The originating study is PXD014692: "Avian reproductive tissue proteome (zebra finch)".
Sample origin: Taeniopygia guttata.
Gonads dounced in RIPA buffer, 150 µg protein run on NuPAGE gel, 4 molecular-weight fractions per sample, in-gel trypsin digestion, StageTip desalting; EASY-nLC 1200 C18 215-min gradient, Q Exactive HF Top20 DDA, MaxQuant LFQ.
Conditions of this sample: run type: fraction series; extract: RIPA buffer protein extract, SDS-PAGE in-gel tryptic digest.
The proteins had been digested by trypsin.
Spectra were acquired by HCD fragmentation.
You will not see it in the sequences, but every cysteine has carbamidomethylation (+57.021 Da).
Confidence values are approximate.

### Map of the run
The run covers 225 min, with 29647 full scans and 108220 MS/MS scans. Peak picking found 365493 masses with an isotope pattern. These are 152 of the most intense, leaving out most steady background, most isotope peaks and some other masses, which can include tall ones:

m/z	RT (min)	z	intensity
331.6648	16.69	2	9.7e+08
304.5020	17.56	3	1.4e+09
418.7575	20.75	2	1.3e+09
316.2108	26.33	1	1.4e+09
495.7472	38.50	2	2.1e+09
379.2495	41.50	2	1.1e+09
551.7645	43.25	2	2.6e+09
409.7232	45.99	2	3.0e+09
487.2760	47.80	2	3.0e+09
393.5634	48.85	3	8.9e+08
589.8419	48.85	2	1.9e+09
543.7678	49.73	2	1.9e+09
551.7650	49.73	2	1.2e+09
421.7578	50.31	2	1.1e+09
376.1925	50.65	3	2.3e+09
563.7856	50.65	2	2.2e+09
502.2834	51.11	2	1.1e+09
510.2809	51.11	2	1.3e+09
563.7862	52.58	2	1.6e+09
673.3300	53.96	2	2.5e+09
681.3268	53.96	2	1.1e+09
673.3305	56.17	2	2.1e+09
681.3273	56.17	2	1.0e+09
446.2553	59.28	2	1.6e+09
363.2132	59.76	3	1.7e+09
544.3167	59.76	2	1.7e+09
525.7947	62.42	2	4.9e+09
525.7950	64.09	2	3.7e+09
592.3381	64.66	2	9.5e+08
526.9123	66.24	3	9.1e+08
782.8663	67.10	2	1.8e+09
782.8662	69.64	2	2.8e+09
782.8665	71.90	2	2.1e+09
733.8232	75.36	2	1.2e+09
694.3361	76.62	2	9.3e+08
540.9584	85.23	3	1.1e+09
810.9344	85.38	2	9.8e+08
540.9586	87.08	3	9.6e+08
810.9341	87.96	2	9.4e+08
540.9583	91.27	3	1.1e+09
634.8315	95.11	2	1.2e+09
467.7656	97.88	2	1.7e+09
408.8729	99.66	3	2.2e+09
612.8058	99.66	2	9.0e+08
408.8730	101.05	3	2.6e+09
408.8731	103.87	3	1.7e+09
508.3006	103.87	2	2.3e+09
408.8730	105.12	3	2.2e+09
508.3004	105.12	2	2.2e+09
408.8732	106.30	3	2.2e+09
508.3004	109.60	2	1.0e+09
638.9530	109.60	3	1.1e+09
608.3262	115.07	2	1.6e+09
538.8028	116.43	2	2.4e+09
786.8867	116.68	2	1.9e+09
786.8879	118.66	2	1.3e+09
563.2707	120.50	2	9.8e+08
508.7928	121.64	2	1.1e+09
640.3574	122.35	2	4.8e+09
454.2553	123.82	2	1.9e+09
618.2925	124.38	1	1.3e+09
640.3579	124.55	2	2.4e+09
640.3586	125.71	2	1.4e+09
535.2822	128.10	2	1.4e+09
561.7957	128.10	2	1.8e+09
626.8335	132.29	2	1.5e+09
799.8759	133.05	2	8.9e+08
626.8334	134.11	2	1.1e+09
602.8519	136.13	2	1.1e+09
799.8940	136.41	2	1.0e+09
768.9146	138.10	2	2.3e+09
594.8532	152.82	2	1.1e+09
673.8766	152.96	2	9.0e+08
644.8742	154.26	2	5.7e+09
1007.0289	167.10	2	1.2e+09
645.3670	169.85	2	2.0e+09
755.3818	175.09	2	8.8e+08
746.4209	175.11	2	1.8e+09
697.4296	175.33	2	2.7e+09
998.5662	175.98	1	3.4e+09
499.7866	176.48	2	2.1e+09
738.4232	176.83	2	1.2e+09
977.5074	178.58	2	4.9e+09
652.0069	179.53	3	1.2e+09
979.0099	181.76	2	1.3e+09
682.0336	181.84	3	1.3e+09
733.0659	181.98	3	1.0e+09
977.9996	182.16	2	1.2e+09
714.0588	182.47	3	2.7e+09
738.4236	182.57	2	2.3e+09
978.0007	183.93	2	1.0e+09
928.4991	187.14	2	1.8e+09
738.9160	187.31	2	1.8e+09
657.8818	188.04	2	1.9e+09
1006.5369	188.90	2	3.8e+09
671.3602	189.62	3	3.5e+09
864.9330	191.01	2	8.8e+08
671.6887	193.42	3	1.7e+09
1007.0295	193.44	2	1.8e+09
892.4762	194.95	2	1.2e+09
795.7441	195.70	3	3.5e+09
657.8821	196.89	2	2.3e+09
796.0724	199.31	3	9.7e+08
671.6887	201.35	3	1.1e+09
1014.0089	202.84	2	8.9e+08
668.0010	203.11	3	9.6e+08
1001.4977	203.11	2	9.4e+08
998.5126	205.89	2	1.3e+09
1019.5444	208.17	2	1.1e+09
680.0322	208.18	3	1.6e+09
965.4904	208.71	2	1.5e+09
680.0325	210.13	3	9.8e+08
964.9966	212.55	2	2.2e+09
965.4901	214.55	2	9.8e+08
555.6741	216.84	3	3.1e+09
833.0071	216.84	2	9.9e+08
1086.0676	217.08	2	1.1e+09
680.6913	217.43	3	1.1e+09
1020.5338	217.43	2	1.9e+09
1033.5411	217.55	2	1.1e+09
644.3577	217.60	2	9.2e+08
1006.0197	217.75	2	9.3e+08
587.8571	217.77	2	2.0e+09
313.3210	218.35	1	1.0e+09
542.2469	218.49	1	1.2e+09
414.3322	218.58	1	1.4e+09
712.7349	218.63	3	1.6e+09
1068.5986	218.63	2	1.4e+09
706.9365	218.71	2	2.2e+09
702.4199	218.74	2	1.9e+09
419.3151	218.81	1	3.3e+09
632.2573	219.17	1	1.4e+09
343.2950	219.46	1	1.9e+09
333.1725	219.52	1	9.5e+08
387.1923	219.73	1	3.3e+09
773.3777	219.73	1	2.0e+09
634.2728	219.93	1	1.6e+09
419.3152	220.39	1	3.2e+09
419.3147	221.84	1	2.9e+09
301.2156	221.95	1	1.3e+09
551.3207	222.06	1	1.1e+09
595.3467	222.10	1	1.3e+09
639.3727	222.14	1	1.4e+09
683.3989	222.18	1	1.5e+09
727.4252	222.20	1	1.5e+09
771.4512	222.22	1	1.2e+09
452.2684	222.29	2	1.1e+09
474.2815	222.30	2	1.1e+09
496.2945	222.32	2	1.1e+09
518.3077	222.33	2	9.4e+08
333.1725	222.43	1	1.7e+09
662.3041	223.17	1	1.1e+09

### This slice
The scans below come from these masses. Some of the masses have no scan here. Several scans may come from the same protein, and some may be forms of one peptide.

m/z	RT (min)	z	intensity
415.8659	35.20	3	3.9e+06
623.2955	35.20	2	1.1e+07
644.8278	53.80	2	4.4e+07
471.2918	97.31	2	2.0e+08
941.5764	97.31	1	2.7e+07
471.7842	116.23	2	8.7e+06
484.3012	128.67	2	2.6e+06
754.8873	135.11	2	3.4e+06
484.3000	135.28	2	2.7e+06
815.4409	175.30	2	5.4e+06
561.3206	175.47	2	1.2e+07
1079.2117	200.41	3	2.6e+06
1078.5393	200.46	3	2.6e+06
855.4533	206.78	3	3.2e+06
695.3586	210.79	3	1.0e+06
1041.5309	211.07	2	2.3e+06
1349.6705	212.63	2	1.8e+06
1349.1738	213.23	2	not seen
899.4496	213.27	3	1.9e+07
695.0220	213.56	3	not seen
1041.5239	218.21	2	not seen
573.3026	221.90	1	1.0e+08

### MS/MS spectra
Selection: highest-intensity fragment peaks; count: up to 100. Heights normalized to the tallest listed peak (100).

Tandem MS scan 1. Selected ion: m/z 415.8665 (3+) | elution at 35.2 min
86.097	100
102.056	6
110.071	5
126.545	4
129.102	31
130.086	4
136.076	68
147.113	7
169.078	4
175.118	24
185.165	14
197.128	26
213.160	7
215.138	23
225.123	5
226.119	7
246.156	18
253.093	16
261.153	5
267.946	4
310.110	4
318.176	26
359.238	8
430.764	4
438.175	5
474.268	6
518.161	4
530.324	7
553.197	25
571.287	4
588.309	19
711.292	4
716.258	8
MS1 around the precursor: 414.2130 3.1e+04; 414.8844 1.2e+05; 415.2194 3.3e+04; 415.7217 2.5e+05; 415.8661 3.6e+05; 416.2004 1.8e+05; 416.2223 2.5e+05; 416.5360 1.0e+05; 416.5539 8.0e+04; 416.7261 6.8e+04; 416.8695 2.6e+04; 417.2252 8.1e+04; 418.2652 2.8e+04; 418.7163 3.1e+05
Putative peptide: DHGQDYLVGNK (very strong, 99%)
Fragment annotation: 86.097 (imm. L/I), 110.071 (imm. H), 129.102 (y1-H2O), 130.086 (y1-NH3), 136.076 (imm. Y), 147.113 (y1), 185.165 (internal LV-CO), 213.160 (internal LV), 253.093 (b2), 261.153 (y2), 310.110 (b3), 318.176 (y3), 438.175 (b4), 530.324 (y5), 553.197 (b5), 716.258 (b6)

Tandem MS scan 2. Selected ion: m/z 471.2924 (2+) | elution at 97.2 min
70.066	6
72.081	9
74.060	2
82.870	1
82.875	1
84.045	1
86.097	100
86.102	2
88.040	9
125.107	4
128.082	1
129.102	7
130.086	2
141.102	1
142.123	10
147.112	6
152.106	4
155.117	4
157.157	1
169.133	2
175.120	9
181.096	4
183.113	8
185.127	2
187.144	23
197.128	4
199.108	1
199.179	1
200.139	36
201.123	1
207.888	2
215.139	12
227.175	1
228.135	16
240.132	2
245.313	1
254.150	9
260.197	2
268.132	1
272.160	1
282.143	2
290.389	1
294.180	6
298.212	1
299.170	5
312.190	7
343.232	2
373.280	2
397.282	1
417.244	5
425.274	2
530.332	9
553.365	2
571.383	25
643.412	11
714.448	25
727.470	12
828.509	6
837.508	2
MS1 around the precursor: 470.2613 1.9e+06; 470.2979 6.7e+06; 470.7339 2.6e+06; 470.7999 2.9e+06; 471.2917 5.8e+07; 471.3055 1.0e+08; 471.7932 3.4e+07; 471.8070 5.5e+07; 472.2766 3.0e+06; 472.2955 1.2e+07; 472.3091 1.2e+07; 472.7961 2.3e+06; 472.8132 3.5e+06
Putative peptide: NLALIIER (strong, 95%)
Fragment annotation: 84.045 (imm. E-H2O), 86.097 (imm. L/I), 175.120 (y1), 185.127 (internal LA), 199.179 (internal LI-CO), 200.139 (a2), 227.175 (internal LI), 228.135 (b2), 282.143 (b3-NH3), 298.212 (internal LAL), 299.170 (b3), 417.244 (y3), 530.332 (y4), 643.412 (y5), 714.448 (y6)
Looks chimeric with: LTGVPTLLK, 2+, precursor 471.31. Ions: 147.112 (y1), 215.139 (b2), 260.197 (y2), 272.160 (b3), 373.280 (y3), 571.383 (y5), 727.470 (y7)

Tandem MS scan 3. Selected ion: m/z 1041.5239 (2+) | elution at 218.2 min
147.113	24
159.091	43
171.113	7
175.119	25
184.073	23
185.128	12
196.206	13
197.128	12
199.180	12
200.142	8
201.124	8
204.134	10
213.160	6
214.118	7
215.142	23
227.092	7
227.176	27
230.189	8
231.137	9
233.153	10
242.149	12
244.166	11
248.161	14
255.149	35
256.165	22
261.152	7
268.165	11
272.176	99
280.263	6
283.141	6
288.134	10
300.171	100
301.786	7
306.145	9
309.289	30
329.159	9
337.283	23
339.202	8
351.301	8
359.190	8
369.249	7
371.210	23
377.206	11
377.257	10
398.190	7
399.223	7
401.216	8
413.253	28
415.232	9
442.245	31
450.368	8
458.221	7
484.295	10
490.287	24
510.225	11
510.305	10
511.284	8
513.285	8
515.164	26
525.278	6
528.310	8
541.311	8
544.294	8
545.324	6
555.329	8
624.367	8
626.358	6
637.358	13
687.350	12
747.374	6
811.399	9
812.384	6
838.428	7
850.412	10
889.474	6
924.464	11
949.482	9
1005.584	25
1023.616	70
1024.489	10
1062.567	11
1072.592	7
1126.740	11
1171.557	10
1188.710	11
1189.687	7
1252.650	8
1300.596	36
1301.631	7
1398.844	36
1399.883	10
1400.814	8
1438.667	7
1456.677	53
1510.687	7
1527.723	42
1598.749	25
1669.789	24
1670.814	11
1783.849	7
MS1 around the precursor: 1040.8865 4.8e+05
Putative peptide: WLLAAAGVEFEEEFIETK (very strong, 99%)
Fragment annotation: 147.113 (y1), 159.091 (imm. W), 214.118 (internal AAA), 231.137 (y2-NH3), 248.161 (y2), 256.165 (internal LAA), 272.176 (a2), 300.171 (b2), 359.190 (y3-H2O), 369.249 (internal LLAA), 377.206 (y3), 413.253 (b3), 484.295 (b4), 490.287 (y4), 555.329 (b5), 626.358 (b6), 637.358 (y5), 1024.489 (y8), 1171.557 (y9), 1300.596 (y10), 1438.667 (y12-H2O), 1456.677 (y12), 1510.687 (y13-NH3), 1527.723 (y13), 1598.749 (y14), 1669.789 (y15)

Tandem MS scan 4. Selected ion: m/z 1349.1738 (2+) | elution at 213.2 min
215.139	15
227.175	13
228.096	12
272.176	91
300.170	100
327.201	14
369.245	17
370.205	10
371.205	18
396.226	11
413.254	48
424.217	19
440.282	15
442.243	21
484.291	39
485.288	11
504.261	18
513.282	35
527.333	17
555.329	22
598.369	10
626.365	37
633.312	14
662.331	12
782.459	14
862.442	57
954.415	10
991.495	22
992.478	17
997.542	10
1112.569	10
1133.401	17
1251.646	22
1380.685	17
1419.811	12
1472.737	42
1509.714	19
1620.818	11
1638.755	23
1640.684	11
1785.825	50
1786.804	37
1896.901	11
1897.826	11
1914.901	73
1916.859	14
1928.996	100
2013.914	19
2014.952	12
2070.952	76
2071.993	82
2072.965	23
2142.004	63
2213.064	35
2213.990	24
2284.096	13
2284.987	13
Putative peptide: WLLAAAGVEFEEEFIETKEDLEK selected as M+1 (very strong, 99%)
Fragment annotation: 227.175 (internal LL), 272.176 (a2), 300.170 (b2), 327.201 (internal LAAA), 413.254 (b3), 484.291 (b4), 504.261 (y4), 527.333 (a5), 555.329 (b5), 598.369 (a6), 626.365 (b6), 633.312 (y5), 782.459 (b8), 862.442 (y7), 991.495 (y8), 1251.646 (y10), 1380.685 (y11), 1509.714 (y12), 1638.755 (y13), 1785.825 (y14), 1896.901 (y15-H2O), 1897.826 (y15-NH3), 1914.901 (y15), 2013.914 (y16), 2070.952 (y17), 2142.004 (y18), 2213.064 (y19), 2284.096 (y20)

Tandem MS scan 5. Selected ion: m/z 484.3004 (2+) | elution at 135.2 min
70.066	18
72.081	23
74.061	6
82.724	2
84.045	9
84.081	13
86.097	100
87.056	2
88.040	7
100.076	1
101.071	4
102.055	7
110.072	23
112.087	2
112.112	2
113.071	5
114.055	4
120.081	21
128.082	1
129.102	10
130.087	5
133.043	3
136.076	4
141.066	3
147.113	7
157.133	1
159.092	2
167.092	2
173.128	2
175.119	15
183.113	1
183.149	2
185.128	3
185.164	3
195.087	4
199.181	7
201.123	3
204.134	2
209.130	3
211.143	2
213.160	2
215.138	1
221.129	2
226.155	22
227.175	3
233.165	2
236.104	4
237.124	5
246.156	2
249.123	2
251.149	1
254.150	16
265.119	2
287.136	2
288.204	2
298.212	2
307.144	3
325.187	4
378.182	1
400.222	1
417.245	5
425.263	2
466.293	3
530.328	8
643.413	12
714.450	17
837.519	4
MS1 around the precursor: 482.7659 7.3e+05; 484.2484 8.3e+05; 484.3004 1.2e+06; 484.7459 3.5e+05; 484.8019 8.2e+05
Against scan 2, the neutral mass is about 26.02 Da heavier. Shared peaks include that scan's y1, y3, y4, y5 and y6. Moved by the same mass: that scan's b2 to 254.150, b3 to 325.187.
Putative peptide: (+26.02)-NLALIIER (strong, 85%)
Fragment annotation: 84.045 (imm. E-H2O), 86.097 (imm. L/I), 87.056 (imm. N), 102.055 (imm. E), 112.087 (imm. R-NH3), 113.071 (a1), 141.066 (b1), 157.133 (internal LA-CO), 175.119 (y1), 185.128 (internal LA), 199.181 (internal LI-CO), 226.155 (a2), 227.175 (internal LI), 237.124 (b2-NH3), 254.150 (b2), 287.136 (y2-NH3), 298.212 (internal LAL), 325.187 (b3), 400.222 (y3-NH3), 417.245 (y3), 530.328 (y4), 643.413 (y5), 714.450 (y6)

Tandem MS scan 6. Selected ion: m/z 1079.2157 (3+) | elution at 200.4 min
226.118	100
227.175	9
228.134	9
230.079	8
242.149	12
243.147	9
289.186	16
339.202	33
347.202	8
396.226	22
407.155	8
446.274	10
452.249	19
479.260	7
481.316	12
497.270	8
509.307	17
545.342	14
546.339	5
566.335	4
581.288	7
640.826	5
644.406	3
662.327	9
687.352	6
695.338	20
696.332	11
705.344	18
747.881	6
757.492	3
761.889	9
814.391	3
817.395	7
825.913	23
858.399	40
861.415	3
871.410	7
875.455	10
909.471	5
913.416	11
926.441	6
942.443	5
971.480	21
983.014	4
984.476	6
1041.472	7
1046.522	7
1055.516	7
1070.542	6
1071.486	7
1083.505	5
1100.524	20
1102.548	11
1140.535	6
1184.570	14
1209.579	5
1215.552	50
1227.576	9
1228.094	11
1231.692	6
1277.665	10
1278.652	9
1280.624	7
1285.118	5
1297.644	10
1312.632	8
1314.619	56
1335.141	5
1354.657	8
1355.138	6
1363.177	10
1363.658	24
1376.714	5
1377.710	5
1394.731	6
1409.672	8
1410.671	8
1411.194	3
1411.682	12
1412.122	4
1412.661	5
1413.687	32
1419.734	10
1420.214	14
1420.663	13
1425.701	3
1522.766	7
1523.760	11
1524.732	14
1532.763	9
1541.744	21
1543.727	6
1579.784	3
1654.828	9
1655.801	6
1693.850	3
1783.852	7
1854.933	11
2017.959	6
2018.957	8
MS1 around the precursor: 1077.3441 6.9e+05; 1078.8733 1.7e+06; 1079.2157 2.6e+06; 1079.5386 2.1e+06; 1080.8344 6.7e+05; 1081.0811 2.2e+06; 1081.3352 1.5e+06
Putative peptide: GLPQLGTLGAGNHYAEIQVVDEIYNEYAAK selected as M+2 (strong, 90%); alternatively GLPQLGTLGAGN(+0.98)HYAEIQVVDEIYNEYAAK selected as M+1 (very weak, 5%)
Fragment annotation for the leading candidate: 242.149 (internal LGA), 289.186 (y3), 339.202 (internal LPQ), 396.226 (b4), 407.155 (internal YNE), 452.249 (y4), 481.316 (a5), 497.270 (internal PQLGT), 509.307 (b5), 566.335 (b6), 581.288 (y5), 695.338 (y6), 858.399 (y7), 971.480 (y8), 1083.505 (y9-NH3), 1100.524 (y9), 1215.552 (y10), 1227.576 (y22++), 1314.619 (y11), 1411.194 (y26-NH3++), 1413.687 (y12), 1524.732 (y13-NH3), 1541.744 (y13), 1579.784 (b16), 1654.828 (y14), 2017.959 (y17), 2018.957 (y17 M+1)

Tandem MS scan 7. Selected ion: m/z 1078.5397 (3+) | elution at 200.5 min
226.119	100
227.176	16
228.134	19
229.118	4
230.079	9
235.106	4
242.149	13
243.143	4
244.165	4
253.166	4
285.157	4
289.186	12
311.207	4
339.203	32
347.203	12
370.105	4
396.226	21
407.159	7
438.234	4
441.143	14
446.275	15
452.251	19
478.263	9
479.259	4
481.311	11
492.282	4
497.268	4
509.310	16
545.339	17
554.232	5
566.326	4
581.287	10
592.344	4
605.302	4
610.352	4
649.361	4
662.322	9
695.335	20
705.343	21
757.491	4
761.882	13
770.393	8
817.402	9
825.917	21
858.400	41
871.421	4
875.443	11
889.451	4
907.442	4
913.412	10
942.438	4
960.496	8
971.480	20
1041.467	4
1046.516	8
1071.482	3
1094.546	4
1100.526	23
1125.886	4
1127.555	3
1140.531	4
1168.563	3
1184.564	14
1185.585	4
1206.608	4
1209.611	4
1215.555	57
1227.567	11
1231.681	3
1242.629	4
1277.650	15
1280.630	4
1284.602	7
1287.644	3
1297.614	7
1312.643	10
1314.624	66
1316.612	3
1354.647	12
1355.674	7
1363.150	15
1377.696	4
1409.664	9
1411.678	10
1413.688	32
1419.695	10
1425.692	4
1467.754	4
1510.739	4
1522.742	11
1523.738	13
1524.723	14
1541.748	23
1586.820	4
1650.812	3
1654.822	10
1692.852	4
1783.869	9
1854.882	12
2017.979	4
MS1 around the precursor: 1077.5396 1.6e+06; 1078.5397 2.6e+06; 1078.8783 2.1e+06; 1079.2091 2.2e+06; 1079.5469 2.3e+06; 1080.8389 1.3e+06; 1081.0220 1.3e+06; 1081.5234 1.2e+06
Putative peptide: GLPQLGTLGAGNHYAEIQVVDEIYNEYAAK (very strong, 99%)
Fragment annotation: 226.119 (internal PQ), 228.134 (internal QV), 235.106 (internal YA), 242.149 (internal QL), 289.186 (y3), 339.203 (internal LPQ), 396.226 (b4), 452.251 (y4), 481.311 (a5), 492.282 (b5-NH3), 497.268 (internal PQLGT), 509.310 (b5), 566.326 (b6), 581.287 (y5), 610.352 (internal PQLGTL), 649.361 (b7-H2O), 695.335 (y6), 858.400 (y7), 960.496 (b19++), 971.480 (y8), 1100.526 (y9), 1215.555 (y10), 1227.567 (y22++), 1297.614 (y11-NH3), 1314.624 (y11), 1354.647 (y25-NH3++), 1363.150 (y25++), 1413.688 (y12), 1419.695 (y26++), 1523.738 (y13-H2O), 1524.723 (y13-NH3), 1541.748 (y13), 1654.822 (y14), 1692.852 (b17), 1783.869 (y15), 1854.882 (y16), 2017.979 (y17)

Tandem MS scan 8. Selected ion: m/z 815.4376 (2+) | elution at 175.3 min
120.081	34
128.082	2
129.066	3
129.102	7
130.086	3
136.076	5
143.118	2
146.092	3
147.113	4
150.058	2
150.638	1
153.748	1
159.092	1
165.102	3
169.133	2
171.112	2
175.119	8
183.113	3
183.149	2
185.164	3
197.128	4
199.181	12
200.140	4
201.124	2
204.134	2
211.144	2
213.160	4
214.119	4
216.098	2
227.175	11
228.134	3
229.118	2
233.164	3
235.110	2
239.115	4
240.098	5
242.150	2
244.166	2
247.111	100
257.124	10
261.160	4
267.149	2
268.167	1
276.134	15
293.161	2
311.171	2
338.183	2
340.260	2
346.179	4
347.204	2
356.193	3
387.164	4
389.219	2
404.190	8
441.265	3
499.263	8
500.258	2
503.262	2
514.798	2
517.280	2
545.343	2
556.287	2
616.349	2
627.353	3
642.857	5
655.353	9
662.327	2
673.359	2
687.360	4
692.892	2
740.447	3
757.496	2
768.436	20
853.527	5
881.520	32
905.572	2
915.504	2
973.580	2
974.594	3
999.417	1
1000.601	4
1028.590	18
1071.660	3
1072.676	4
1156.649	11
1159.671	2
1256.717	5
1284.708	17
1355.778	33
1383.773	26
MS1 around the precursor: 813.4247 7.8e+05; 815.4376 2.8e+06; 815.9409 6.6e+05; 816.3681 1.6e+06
Putative peptide: LRNDGVLLFQQVPM (very strong, 99%)
Fragment annotation: 120.081 (imm. F), 150.058 (y1), 169.133 (internal VP-CO), 185.164 (internal VL-CO), 197.128 (internal VP), 199.181 (internal LL-CO), 200.140 (internal QV-CO), 213.160 (internal VL), 227.175 (internal LL), 228.134 (internal QV), 233.164 (internal LF-CO), 247.111 (y2), 257.124 (internal QQ), 261.160 (internal LF), 276.134 (internal FQ), 346.179 (y3), 356.193 (internal QQV), 389.219 (internal LFQ), 404.190 (internal FQQ), 441.265 (b8++), 499.263 (b4), 503.262 (internal FQQV), 514.798 (b9++), 517.280 (internal LFQQ), 556.287 (b5), 642.857 (b11++), 655.353 (b6), 740.447 (a7), 768.436 (b7), 853.527 (a8), 881.520 (b8), 1000.601 (a9), 1028.590 (b9), 1156.649 (b10), 1256.717 (a11), 1284.708 (b11), 1355.778 (a12), 1383.773 (b12)

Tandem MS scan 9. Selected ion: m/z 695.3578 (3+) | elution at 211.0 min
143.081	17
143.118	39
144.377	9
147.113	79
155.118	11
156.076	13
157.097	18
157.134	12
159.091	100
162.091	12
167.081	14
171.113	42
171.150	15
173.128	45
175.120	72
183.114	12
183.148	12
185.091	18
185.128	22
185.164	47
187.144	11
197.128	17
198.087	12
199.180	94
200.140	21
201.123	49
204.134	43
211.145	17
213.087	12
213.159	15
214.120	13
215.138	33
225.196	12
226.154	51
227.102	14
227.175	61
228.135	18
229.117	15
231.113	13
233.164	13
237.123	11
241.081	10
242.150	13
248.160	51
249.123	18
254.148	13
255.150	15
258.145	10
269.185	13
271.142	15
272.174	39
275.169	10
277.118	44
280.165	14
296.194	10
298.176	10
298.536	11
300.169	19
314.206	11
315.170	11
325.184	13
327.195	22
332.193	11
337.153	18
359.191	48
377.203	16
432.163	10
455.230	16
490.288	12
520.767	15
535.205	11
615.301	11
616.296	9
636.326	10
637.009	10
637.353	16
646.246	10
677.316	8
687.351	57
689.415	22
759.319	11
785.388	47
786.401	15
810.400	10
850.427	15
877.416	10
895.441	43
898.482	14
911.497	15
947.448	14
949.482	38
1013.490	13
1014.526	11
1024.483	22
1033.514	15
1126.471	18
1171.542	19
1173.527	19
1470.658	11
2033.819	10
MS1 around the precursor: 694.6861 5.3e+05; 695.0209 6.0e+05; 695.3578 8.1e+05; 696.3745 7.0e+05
Putative peptide: WLLAAAGVEFEEEFIETK selected as M+2 (very strong, 99%)
Fragment annotation: 147.113 (y1), 159.091 (imm. W), 214.120 (internal AAA), 228.135 (internal AGV), 248.160 (y2), 271.142 (internal AAAG), 272.174 (a2), 300.169 (b2), 359.191 (y3-H2O), 377.203 (y3), 490.288 (y4), 535.205 (internal EFEE), 637.353 (y5), 895.441 (y7), 911.497 (b9), 1024.483 (y8), 1171.542 (y9)

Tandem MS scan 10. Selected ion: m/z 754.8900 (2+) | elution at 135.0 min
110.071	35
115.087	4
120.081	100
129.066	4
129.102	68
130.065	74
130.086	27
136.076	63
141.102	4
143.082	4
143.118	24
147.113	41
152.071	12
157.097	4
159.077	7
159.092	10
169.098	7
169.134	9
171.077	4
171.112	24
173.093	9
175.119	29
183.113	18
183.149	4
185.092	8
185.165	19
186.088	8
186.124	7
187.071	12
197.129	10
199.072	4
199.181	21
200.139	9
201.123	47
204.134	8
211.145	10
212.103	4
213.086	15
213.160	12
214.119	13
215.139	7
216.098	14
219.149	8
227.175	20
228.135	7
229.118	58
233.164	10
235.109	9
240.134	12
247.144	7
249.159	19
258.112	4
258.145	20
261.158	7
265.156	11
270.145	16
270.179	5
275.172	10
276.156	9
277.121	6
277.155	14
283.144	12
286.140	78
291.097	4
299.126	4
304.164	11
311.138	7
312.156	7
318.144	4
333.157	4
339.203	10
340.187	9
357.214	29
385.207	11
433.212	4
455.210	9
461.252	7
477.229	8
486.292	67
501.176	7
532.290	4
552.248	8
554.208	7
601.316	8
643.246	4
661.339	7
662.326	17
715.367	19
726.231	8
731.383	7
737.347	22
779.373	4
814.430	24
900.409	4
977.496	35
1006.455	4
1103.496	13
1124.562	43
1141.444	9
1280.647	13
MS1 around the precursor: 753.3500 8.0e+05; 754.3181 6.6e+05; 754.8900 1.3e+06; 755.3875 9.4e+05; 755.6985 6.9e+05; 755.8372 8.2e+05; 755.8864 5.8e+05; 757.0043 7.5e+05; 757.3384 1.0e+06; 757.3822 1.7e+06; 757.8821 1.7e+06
Putative peptide: VEGVFYVNDPLEK (strong, 90%)
Fragment annotation: 120.081 (imm. F), 129.102 (y1-H2O), 130.086 (y1-NH3), 136.076 (imm. Y), 147.113 (y1), 157.097 (internal GV), 159.077 (internal EG-CO), 183.149 (internal PL-CO), 185.092 (internal DP-CO), 186.124 (internal VN-CO), 187.071 (internal EG), 201.123 (a2), 211.145 (internal PL), 213.086 (internal DP), 214.119 (internal VN), 219.149 (internal VF-CO), 229.118 (b2), 247.144 (internal VF), 258.145 (a3), 276.156 (y2), 283.144 (internal FY-CO), 286.140 (b3), 304.164 (internal GVF), 311.138 (internal FY), 340.187 (internal PLE), 357.214 (a4), 385.207 (b4), 455.210 (internal DPLE), 486.292 (y4), 601.316 (y5), 715.367 (y6), 814.430 (y7), 977.496 (y8), 1006.455 (b9-NH3), 1103.496 (b10-NH3), 1124.562 (y9), 1280.647 (y11)

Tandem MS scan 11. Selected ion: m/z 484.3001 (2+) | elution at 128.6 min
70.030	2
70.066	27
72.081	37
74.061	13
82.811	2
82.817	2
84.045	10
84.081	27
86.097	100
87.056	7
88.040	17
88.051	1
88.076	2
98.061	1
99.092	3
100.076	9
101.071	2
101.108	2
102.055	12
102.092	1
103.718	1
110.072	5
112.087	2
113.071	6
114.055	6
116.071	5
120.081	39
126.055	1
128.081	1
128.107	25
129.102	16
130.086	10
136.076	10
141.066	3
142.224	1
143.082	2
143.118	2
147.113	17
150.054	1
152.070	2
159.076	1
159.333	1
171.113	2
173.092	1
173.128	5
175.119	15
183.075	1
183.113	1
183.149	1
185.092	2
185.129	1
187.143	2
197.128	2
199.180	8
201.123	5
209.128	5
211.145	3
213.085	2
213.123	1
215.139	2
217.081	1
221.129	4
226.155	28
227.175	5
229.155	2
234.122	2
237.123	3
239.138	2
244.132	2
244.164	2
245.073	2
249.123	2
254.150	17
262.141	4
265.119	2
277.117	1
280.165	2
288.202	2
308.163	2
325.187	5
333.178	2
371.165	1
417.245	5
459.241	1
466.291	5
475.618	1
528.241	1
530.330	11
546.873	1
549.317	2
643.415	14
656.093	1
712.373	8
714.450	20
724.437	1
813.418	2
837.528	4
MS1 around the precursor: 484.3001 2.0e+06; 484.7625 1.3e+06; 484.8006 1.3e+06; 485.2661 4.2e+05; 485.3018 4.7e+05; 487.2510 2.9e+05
Same precursor as scan 5, but 7 min earlier. The peaks in common include that scan's b1, b2, b3, y1, y3, y4, y5 and y6.
Putative peptide: (+26.02)-NLALIIER (strong, 85%)
Fragment annotation: 84.045 (imm. E-H2O), 86.097 (imm. L/I), 87.056 (imm. N), 102.055 (imm. E), 112.087 (imm. R-NH3), 113.071 (a1), 141.066 (b1), 175.119 (y1), 226.155 (a2), 237.123 (b2-NH3), 254.150 (b2), 308.163 (b3-NH3), 325.187 (b3), 417.245 (y3), 530.330 (y4), 643.415 (y5), 714.450 (y6)

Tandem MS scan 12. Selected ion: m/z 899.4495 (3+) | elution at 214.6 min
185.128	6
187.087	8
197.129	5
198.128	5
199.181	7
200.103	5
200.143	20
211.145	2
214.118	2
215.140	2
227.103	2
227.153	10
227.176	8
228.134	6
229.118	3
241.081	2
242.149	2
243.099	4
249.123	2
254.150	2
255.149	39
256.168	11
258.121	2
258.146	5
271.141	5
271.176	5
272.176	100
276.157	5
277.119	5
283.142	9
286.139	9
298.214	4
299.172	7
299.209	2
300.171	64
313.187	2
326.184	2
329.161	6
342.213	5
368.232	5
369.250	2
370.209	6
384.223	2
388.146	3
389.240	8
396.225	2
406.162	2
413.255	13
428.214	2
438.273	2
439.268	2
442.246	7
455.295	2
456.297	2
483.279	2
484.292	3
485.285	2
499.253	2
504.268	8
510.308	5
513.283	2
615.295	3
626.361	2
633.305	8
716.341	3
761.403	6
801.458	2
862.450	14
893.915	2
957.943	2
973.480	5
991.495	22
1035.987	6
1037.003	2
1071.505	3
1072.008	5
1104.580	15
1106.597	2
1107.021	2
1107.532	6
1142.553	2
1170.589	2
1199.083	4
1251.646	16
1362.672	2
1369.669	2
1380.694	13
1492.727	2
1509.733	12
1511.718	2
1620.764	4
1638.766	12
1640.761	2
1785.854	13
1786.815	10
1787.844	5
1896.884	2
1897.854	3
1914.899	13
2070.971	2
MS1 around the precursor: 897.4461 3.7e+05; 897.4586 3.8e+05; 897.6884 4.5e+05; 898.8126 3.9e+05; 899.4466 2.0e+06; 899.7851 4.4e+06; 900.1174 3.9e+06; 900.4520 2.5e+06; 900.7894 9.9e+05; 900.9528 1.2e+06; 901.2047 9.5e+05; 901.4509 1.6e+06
Compared with scan 3, the neutral mass is about 614.29 Da heavier. The peaks in common include scan 3's b2, b3, b4 and b6. Moved by the same mass: scan 3's y1 to 761.403 (y6 here), y2 to 862.450 (y7 here), y3 to 991.495 (y8 here), y4 to 1104.580 (y9 here), y5 to 1251.646 (y10 here).
Putative peptide: WLLAAAGVEFEEEFIETKEDLEK (very strong, 99%)
Fragment annotation: 185.128 (internal LA), 199.181 (internal LL-CO), 200.103 (internal AAG), 214.118 (internal AAA), 227.176 (internal LL), 228.134 (internal AGV), 229.118 (internal VE), 249.123 (internal EF-CO), 256.168 (internal LAA), 258.146 (y2-H2O), 271.141 (internal AAAG), 272.176 (a2), 276.157 (y2), 277.119 (internal EF), 286.139 (internal GVE), 298.214 (internal LLA), 299.172 (internal AAGV), 300.171 (b2), 369.250 (internal LLAA), 389.240 (y3), 406.162 (internal EFE), 413.255 (b3), 456.297 (a4), 484.292 (b4), 504.268 (y4), 615.295 (y5-H2O), 626.361 (b6), 633.305 (y5), 761.403 (y6), 862.450 (y7), 957.943 (y15++), 973.480 (y8-H2O), 991.495 (y8), 1035.987 (y17++), 1071.505 (y18++), 1072.008 (y18++ M+1), 1104.580 (y9), 1107.021 (y19++), 1107.532 (y19++ M+1), 1142.553 (y20++), 1199.083 (y21++), 1251.646 (y10), 1362.672 (y11-H2O), 1380.694 (y11), 1492.727 (y12-NH3), 1509.733 (y12), 1620.764 (y13-H2O), 1638.766 (y13), 1785.854 (y14), 1896.884 (y15-H2O), 1897.854 (y15-NH3), 1914.899 (y15), 2070.971 (y17)

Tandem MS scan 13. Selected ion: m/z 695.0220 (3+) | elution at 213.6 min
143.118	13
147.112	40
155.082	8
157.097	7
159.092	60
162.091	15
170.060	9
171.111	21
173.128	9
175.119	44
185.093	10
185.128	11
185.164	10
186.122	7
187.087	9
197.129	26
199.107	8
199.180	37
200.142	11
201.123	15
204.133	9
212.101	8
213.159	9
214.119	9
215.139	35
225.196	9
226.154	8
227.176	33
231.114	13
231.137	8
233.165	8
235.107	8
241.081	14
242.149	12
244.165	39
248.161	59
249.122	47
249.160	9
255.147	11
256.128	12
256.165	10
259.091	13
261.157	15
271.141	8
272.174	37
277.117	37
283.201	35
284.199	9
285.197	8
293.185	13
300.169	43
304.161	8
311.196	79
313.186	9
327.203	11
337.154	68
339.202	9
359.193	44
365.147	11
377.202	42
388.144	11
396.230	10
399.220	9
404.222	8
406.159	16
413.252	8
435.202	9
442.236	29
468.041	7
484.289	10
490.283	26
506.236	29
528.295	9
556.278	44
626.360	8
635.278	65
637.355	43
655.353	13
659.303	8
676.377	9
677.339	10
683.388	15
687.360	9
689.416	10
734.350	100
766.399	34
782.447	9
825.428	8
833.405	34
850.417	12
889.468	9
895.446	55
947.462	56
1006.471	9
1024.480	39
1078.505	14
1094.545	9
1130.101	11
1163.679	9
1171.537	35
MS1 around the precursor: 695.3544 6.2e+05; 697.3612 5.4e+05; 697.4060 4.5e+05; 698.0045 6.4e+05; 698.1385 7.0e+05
Putative peptide: WLLAAAGVEFEEEFIETK selected as M+1 (very strong, 99%)
Fragment annotation: 147.112 (y1), 159.092 (imm. W), 214.119 (internal AAA), 231.137 (y2-NH3), 248.161 (y2), 256.165 (internal LAA), 271.141 (internal AAAG), 272.174 (a2), 300.169 (b2), 327.203 (internal LAAA), 359.193 (y3-H2O), 377.202 (y3), 406.159 (internal EFE), 413.252 (b3), 484.289 (b4), 490.283 (y4), 626.360 (b6), 637.355 (y5), 683.388 (b7), 766.399 (y6), 782.447 (b8), 895.446 (y7), 1006.471 (y8-H2O), 1024.480 (y8), 1171.537 (y9)

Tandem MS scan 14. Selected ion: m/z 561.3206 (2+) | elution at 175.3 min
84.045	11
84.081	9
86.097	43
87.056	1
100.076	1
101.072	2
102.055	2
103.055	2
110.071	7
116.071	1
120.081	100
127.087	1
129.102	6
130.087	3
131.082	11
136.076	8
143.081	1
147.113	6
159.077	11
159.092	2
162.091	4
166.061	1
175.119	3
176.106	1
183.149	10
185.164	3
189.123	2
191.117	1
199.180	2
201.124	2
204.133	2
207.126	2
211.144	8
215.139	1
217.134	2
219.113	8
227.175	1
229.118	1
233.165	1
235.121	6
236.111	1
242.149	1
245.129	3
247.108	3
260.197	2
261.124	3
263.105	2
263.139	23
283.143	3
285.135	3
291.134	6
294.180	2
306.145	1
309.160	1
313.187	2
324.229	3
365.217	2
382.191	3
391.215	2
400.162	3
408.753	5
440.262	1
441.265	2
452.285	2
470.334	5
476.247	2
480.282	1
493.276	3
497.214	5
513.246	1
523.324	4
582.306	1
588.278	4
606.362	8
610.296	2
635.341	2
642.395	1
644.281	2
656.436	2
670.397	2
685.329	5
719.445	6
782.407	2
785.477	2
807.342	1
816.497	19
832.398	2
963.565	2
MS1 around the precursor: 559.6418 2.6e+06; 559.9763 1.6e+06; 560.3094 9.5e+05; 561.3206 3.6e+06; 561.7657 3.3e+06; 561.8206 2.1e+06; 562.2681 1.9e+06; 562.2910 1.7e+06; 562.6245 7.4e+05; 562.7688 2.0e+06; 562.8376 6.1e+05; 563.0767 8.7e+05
Putative peptide: SAFPLLQAFK (very strong, 99%)
Fragment annotation: 84.045 (imm. Q-NH3), 84.081 (imm. K-NH3), 86.097 (imm. L/I), 101.072 (imm. Q), 120.081 (imm. F), 129.102 (y1-H2O), 130.087 (y1-NH3), 131.082 (a2), 147.113 (y1), 159.077 (b2), 183.149 (internal PL-CO), 191.117 (internal AF-CO), 199.180 (internal LL-CO), 211.144 (internal PL), 217.134 (internal FP-CO), 219.113 (internal AF), 227.175 (internal LL), 242.149 (internal LQ), 245.129 (internal FP), 294.180 (y2), 306.145 (b3), 313.187 (internal LQA), 324.229 (internal PLL), 365.217 (y3), 408.753 (y7++), 452.285 (internal PLLQ), 476.247 (y4-NH3), 493.276 (y4), 523.324 (internal PLLQA), 606.362 (y5), 670.397 (internal PLLQAF), 719.445 (y6), 816.497 (y7), 963.565 (y8)

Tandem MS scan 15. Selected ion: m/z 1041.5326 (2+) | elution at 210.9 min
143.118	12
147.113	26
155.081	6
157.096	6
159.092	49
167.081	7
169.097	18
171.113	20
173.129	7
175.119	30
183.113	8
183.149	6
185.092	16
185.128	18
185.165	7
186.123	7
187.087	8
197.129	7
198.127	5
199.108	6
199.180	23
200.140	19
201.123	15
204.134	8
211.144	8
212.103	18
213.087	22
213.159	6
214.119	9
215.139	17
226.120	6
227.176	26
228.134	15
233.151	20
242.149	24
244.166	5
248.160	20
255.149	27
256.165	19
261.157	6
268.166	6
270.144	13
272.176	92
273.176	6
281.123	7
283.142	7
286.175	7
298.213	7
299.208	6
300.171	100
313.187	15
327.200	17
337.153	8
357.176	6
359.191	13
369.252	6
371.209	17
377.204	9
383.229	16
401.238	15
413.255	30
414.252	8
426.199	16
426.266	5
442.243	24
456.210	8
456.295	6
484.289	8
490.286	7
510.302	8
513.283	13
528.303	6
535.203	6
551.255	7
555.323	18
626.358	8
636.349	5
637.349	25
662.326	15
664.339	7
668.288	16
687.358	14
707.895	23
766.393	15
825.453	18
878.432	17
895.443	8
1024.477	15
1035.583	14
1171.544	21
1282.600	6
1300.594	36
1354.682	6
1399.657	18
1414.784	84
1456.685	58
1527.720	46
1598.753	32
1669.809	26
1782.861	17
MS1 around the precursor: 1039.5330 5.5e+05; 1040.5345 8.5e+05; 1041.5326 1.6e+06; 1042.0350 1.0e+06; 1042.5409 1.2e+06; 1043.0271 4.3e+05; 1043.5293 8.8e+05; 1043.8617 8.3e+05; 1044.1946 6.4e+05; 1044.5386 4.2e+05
The same precursor as scan 3, but 7 min earlier. Recurring here: that scan's y5, y8, y9, y10, y12, y13, y14 and y15.
Putative peptide: WLLAAAGVEFEEEFIETK (strong, 90%)
Fragment annotation: 147.113 (y1), 157.096 (internal GV), 159.092 (imm. W), 185.128 (internal LA), 199.180 (internal LL-CO), 214.119 (internal AAA), 227.176 (internal LL), 228.134 (internal AGV), 248.160 (y2), 256.165 (internal LAA), 261.157 (internal FI), 272.176 (a2), 298.213 (internal LLA), 300.171 (b2), 327.200 (internal LAAA), 357.176 (internal AGVE), 359.191 (y3-H2O), 369.252 (internal LLAA), 377.204 (y3), 413.255 (b3), 456.295 (a4), 484.289 (b4), 490.286 (y4), 535.203 (internal EFEE), 555.323 (b5), 626.358 (b6), 637.349 (y5), 766.393 (y6), 895.443 (y7), 1024.477 (y8), 1171.544 (y9), 1282.600 (y10-H2O), 1300.594 (y10), 1399.657 (y11), 1456.685 (y12), 1527.720 (y13), 1598.753 (y14), 1669.809 (y15), 1782.861 (y16)

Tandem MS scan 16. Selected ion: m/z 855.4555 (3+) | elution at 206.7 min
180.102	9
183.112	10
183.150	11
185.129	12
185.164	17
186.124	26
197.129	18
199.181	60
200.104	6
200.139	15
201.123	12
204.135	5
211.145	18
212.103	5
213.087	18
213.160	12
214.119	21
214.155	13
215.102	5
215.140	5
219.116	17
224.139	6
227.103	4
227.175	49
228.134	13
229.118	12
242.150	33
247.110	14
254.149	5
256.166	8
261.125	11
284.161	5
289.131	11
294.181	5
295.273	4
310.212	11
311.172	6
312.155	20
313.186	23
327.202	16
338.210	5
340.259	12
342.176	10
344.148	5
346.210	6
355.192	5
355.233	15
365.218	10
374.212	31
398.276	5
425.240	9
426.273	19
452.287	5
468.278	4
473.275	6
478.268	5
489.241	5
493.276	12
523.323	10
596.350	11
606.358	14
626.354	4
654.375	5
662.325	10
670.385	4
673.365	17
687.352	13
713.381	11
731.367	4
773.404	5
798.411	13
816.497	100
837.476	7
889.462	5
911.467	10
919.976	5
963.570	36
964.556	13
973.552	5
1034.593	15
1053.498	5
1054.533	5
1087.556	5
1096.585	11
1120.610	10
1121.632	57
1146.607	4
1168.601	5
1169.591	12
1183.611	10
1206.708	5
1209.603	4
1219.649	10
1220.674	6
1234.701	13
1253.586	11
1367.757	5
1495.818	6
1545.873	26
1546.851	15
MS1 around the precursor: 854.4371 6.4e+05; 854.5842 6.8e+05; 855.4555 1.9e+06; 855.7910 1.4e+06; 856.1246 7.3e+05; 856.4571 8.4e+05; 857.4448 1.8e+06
Compared with scan 14, this peptide measures about 1442.72 Da heavier. Recurring here: scan 14's y2, y3, y4, y5, y7 and y8.
Putative peptide: ILM(+15.99)VEECKPDVLSAFPLLQAFK (very strong, 99%)
Fragment annotation: 183.112 (y3++), 199.181 (a2), 227.175 (b2), 294.181 (y2), 310.212 (b3-CH4SO), 312.155 (internal PDV), 313.186 (internal LQA), 346.210 (a3), 355.233 (internal LLQ), 365.218 (y3), 374.212 (b3), 425.240 (internal PDVL), 426.273 (internal LLQA), 452.287 (internal PLLQ), 473.275 (b4), 493.276 (y4), 523.323 (internal PLLQA), 606.358 (y5), 731.367 (b6), 816.497 (y7), 837.476 (y15++), 963.570 (y8), 1034.593 (y9), 1087.556 (y19-NH3++), 1121.632 (y10), 1169.591 (y20++), 1209.603 (b21++), 1234.701 (y11), 1545.873 (y14)

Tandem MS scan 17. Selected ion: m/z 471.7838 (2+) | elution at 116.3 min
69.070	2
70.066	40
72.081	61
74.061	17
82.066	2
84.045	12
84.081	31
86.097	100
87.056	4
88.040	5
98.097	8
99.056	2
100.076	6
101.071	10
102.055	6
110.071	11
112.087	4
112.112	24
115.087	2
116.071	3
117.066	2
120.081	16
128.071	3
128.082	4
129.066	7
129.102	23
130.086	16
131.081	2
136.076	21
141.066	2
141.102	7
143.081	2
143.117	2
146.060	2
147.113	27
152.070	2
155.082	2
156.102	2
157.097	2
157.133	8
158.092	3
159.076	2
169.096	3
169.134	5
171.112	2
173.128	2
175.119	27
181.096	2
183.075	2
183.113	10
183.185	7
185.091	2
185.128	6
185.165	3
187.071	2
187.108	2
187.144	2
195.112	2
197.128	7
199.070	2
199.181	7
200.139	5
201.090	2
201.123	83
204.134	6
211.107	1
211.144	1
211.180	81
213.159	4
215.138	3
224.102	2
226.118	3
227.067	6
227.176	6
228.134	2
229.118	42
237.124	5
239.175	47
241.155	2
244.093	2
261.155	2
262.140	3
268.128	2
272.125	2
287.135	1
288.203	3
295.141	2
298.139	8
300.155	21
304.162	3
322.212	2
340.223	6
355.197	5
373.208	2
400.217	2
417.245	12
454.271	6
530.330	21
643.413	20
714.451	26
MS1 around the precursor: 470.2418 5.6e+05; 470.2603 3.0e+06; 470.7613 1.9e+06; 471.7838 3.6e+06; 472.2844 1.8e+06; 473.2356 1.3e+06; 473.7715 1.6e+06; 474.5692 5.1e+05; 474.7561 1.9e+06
Relative to scan 2, the neutral mass is about 0.98 Da heavier. The peaks in common include that scan's y1, y3, y4, y5 and y6. Shifted by that mass: that scan's b2 to 229.118, b3 to 300.155.
Putative peptide: N(+0.98)LALIIER (very strong, 99%)
Fragment annotation: 84.045 (imm. E-H2O), 86.097 (imm. L/I), 88.040 (a1), 102.055 (imm. E), 112.087 (imm. R-NH3), 158.092 (y1-NH3), 175.119 (y1), 201.123 (a2), 211.107 (b2-H2O), 229.118 (b2), 287.135 (y2-NH3), 300.155 (b3), 304.162 (y2), 322.212 (y5++), 400.217 (y3-NH3), 417.245 (y3), 530.330 (y4), 643.413 (y5), 714.451 (y6)

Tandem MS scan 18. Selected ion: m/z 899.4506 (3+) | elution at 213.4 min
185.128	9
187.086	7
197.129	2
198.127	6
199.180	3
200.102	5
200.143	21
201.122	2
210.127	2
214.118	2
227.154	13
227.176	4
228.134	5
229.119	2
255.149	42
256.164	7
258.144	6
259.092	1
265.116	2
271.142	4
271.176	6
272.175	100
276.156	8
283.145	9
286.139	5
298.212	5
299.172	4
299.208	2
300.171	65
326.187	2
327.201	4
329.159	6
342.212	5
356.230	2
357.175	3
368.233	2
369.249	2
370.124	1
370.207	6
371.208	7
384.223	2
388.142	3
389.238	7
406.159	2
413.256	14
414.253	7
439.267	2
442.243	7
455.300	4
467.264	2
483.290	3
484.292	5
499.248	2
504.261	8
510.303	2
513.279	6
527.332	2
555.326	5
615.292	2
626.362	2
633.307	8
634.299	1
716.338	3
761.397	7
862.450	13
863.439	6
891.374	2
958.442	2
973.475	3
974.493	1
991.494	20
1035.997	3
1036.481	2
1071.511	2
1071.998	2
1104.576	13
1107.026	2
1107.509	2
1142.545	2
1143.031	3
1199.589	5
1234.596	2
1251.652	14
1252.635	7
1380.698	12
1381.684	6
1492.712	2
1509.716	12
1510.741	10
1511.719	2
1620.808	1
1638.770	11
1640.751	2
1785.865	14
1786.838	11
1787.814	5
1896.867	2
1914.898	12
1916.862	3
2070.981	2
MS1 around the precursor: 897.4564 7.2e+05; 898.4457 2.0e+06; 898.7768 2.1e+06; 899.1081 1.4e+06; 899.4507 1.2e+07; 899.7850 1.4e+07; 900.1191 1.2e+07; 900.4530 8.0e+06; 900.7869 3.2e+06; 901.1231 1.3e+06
The same precursor as scan 12. The peaks in common include scan 12's y13, y14, y15, y17, y17++, y18++, y19++ and y20++.
Putative peptide: WLLAAAGVEFEEEFIETKEDLEK (very strong, 99%)
Fragment annotation: 185.128 (internal LA), 199.180 (internal LL-CO), 200.102 (internal AAG), 201.122 (internal VE-CO), 214.118 (internal AAA), 227.176 (internal LL), 228.134 (internal AGV), 229.119 (internal VE), 256.164 (internal LAA), 258.144 (y2-H2O), 259.092 (internal EE), 271.142 (internal AAAG), 272.175 (a2), 276.156 (y2), 286.139 (internal GVE), 298.212 (internal LLA), 299.172 (internal AAGV), 300.171 (b2), 327.201 (internal LAAA), 357.175 (internal AGVE), 369.249 (internal LLAA), 389.238 (y3), 406.159 (internal EFE), 413.256 (b3), 484.292 (b4), 504.261 (y4), 527.332 (a5), 555.326 (b5), 615.292 (y5-H2O), 626.362 (b6), 633.307 (y5), 761.397 (y6), 862.450 (y7), 973.475 (y8-H2O), 991.494 (y8), 1035.997 (y17++), 1071.511 (y18++), 1104.576 (y9), 1107.026 (y19++), 1142.545 (y20++), 1234.596 (y10-NH3), 1251.652 (y10), 1380.698 (y11), 1492.712 (y12-NH3), 1509.716 (y12), 1638.770 (y13), 1785.865 (y14), 1896.867 (y15-H2O), 1914.898 (y15), 2070.981 (y17)

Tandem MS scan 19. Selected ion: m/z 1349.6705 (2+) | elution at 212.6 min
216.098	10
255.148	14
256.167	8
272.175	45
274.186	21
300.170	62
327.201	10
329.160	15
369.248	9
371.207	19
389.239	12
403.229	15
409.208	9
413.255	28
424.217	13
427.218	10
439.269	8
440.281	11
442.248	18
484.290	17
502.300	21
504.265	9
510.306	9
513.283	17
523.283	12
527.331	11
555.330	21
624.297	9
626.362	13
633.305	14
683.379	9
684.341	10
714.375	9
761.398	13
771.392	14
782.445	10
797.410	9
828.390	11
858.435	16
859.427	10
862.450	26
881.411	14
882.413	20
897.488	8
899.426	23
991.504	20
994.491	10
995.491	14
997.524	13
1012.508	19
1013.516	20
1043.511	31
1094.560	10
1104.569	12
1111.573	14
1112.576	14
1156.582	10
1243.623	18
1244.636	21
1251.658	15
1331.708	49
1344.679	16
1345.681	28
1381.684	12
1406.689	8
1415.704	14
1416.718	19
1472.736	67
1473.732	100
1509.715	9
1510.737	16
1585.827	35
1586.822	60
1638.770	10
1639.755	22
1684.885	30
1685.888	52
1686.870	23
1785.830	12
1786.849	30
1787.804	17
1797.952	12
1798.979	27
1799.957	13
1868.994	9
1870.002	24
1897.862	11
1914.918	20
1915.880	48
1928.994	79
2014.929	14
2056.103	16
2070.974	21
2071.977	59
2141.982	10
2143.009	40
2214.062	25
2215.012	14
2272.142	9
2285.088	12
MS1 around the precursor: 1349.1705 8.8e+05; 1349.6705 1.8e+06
Putative peptide: WLLAAAGVEFEEEFIETKEDLEK selected as M+2 (very strong, 99%)
Fragment annotation: 256.167 (internal LAA), 272.175 (a2), 300.170 (b2), 327.201 (internal LAAA), 369.248 (internal LLAA), 389.239 (y3), 413.255 (b3), 484.290 (b4), 504.265 (y4), 527.331 (a5), 555.330 (b5), 626.362 (b6), 633.305 (y5), 683.379 (b7), 761.398 (y6), 782.445 (b8), 862.450 (y7), 991.504 (y8), 1104.569 (y9), 1251.658 (y10), 1509.715 (y12), 1638.770 (y13), 1785.830 (y14), 1897.862 (y15-NH3), 1914.918 (y15), 2070.974 (y17), 2071.977 (y17 M+1), 2141.982 (y18)

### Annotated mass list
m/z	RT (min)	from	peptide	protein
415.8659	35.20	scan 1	DHGQDYLVGNK	Glutathione S-transferase (H0ZRM4)
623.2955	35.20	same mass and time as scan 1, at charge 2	DHGQDYLVGNK	Glutathione S-transferase (H0ZRM4)
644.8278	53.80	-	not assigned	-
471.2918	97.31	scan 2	NLALIIER	Glutathione S-transferase (H0ZRM4)
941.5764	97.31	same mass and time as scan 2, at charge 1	NLALIIER	Glutathione S-transferase (H0ZRM4)
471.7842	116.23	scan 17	N(+0.98)LALIIER	Glutathione S-transferase (H0ZRM4)
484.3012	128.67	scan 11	(+26.02)-NLALIIER	Glutathione S-transferase (H0ZRM4)
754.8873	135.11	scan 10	VEGVFYVNDPLEK	RTCB
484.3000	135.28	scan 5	(+26.02)-NLALIIER	Glutathione S-transferase (H0ZRM4)
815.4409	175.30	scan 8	LRNDGVLLFQQVPM	Glutathione S-transferase (H0ZRM4)
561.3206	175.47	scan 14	SAFPLLQAFK	Glutathione S-transferase (H0ZRM4)
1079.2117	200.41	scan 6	GLPQLGTLGAGNHYAEIQVVDEIYNEYAAK selected as M+2	RTCB
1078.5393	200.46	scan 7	GLPQLGTLGAGNHYAEIQVVDEIYNEYAAK	RTCB
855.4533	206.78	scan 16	ILM(+15.99)VEECKPDVLSAFPLLQAFK	Glutathione S-transferase (H0ZRM4)
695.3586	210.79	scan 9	WLLAAAGVEFEEEFIETK selected as M+2	Glutathione S-transferase (H0ZRM4)
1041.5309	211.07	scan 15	WLLAAAGVEFEEEFIETK	Glutathione S-transferase (H0ZRM4)
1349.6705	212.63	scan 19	WLLAAAGVEFEEEFIETKEDLEK selected as M+2	Glutathione S-transferase (H0ZRM4)
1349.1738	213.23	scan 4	WLLAAAGVEFEEEFIETKEDLEK selected as M+1	Glutathione S-transferase (H0ZRM4)
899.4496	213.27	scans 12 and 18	WLLAAAGVEFEEEFIETKEDLEK	Glutathione S-transferase (H0ZRM4)
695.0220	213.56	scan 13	WLLAAAGVEFEEEFIETK selected as M+1	Glutathione S-transferase (H0ZRM4)
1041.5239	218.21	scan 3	WLLAAAGVEFEEEFIETK	Glutathione S-transferase (H0ZRM4)
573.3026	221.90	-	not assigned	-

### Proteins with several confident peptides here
- Scans 1, 2, 3, 4, 5, 8, 9, 11, 12, 13, 14, 15, 16, 17, 18 and 19: 7 peptides of Glutathione S-transferase (LOC100219265, H0ZRM4). These scans cover residues 21-57, 120-127, 142-152 and 164-185 of its 245 residues.
- Scans 6, 7 and 10: 2 peptides of RNA-splicing ligase RtcB homolog (RTCB, H0ZL18). These scans cover residues 32-44 and 215-244 of its 505 residues.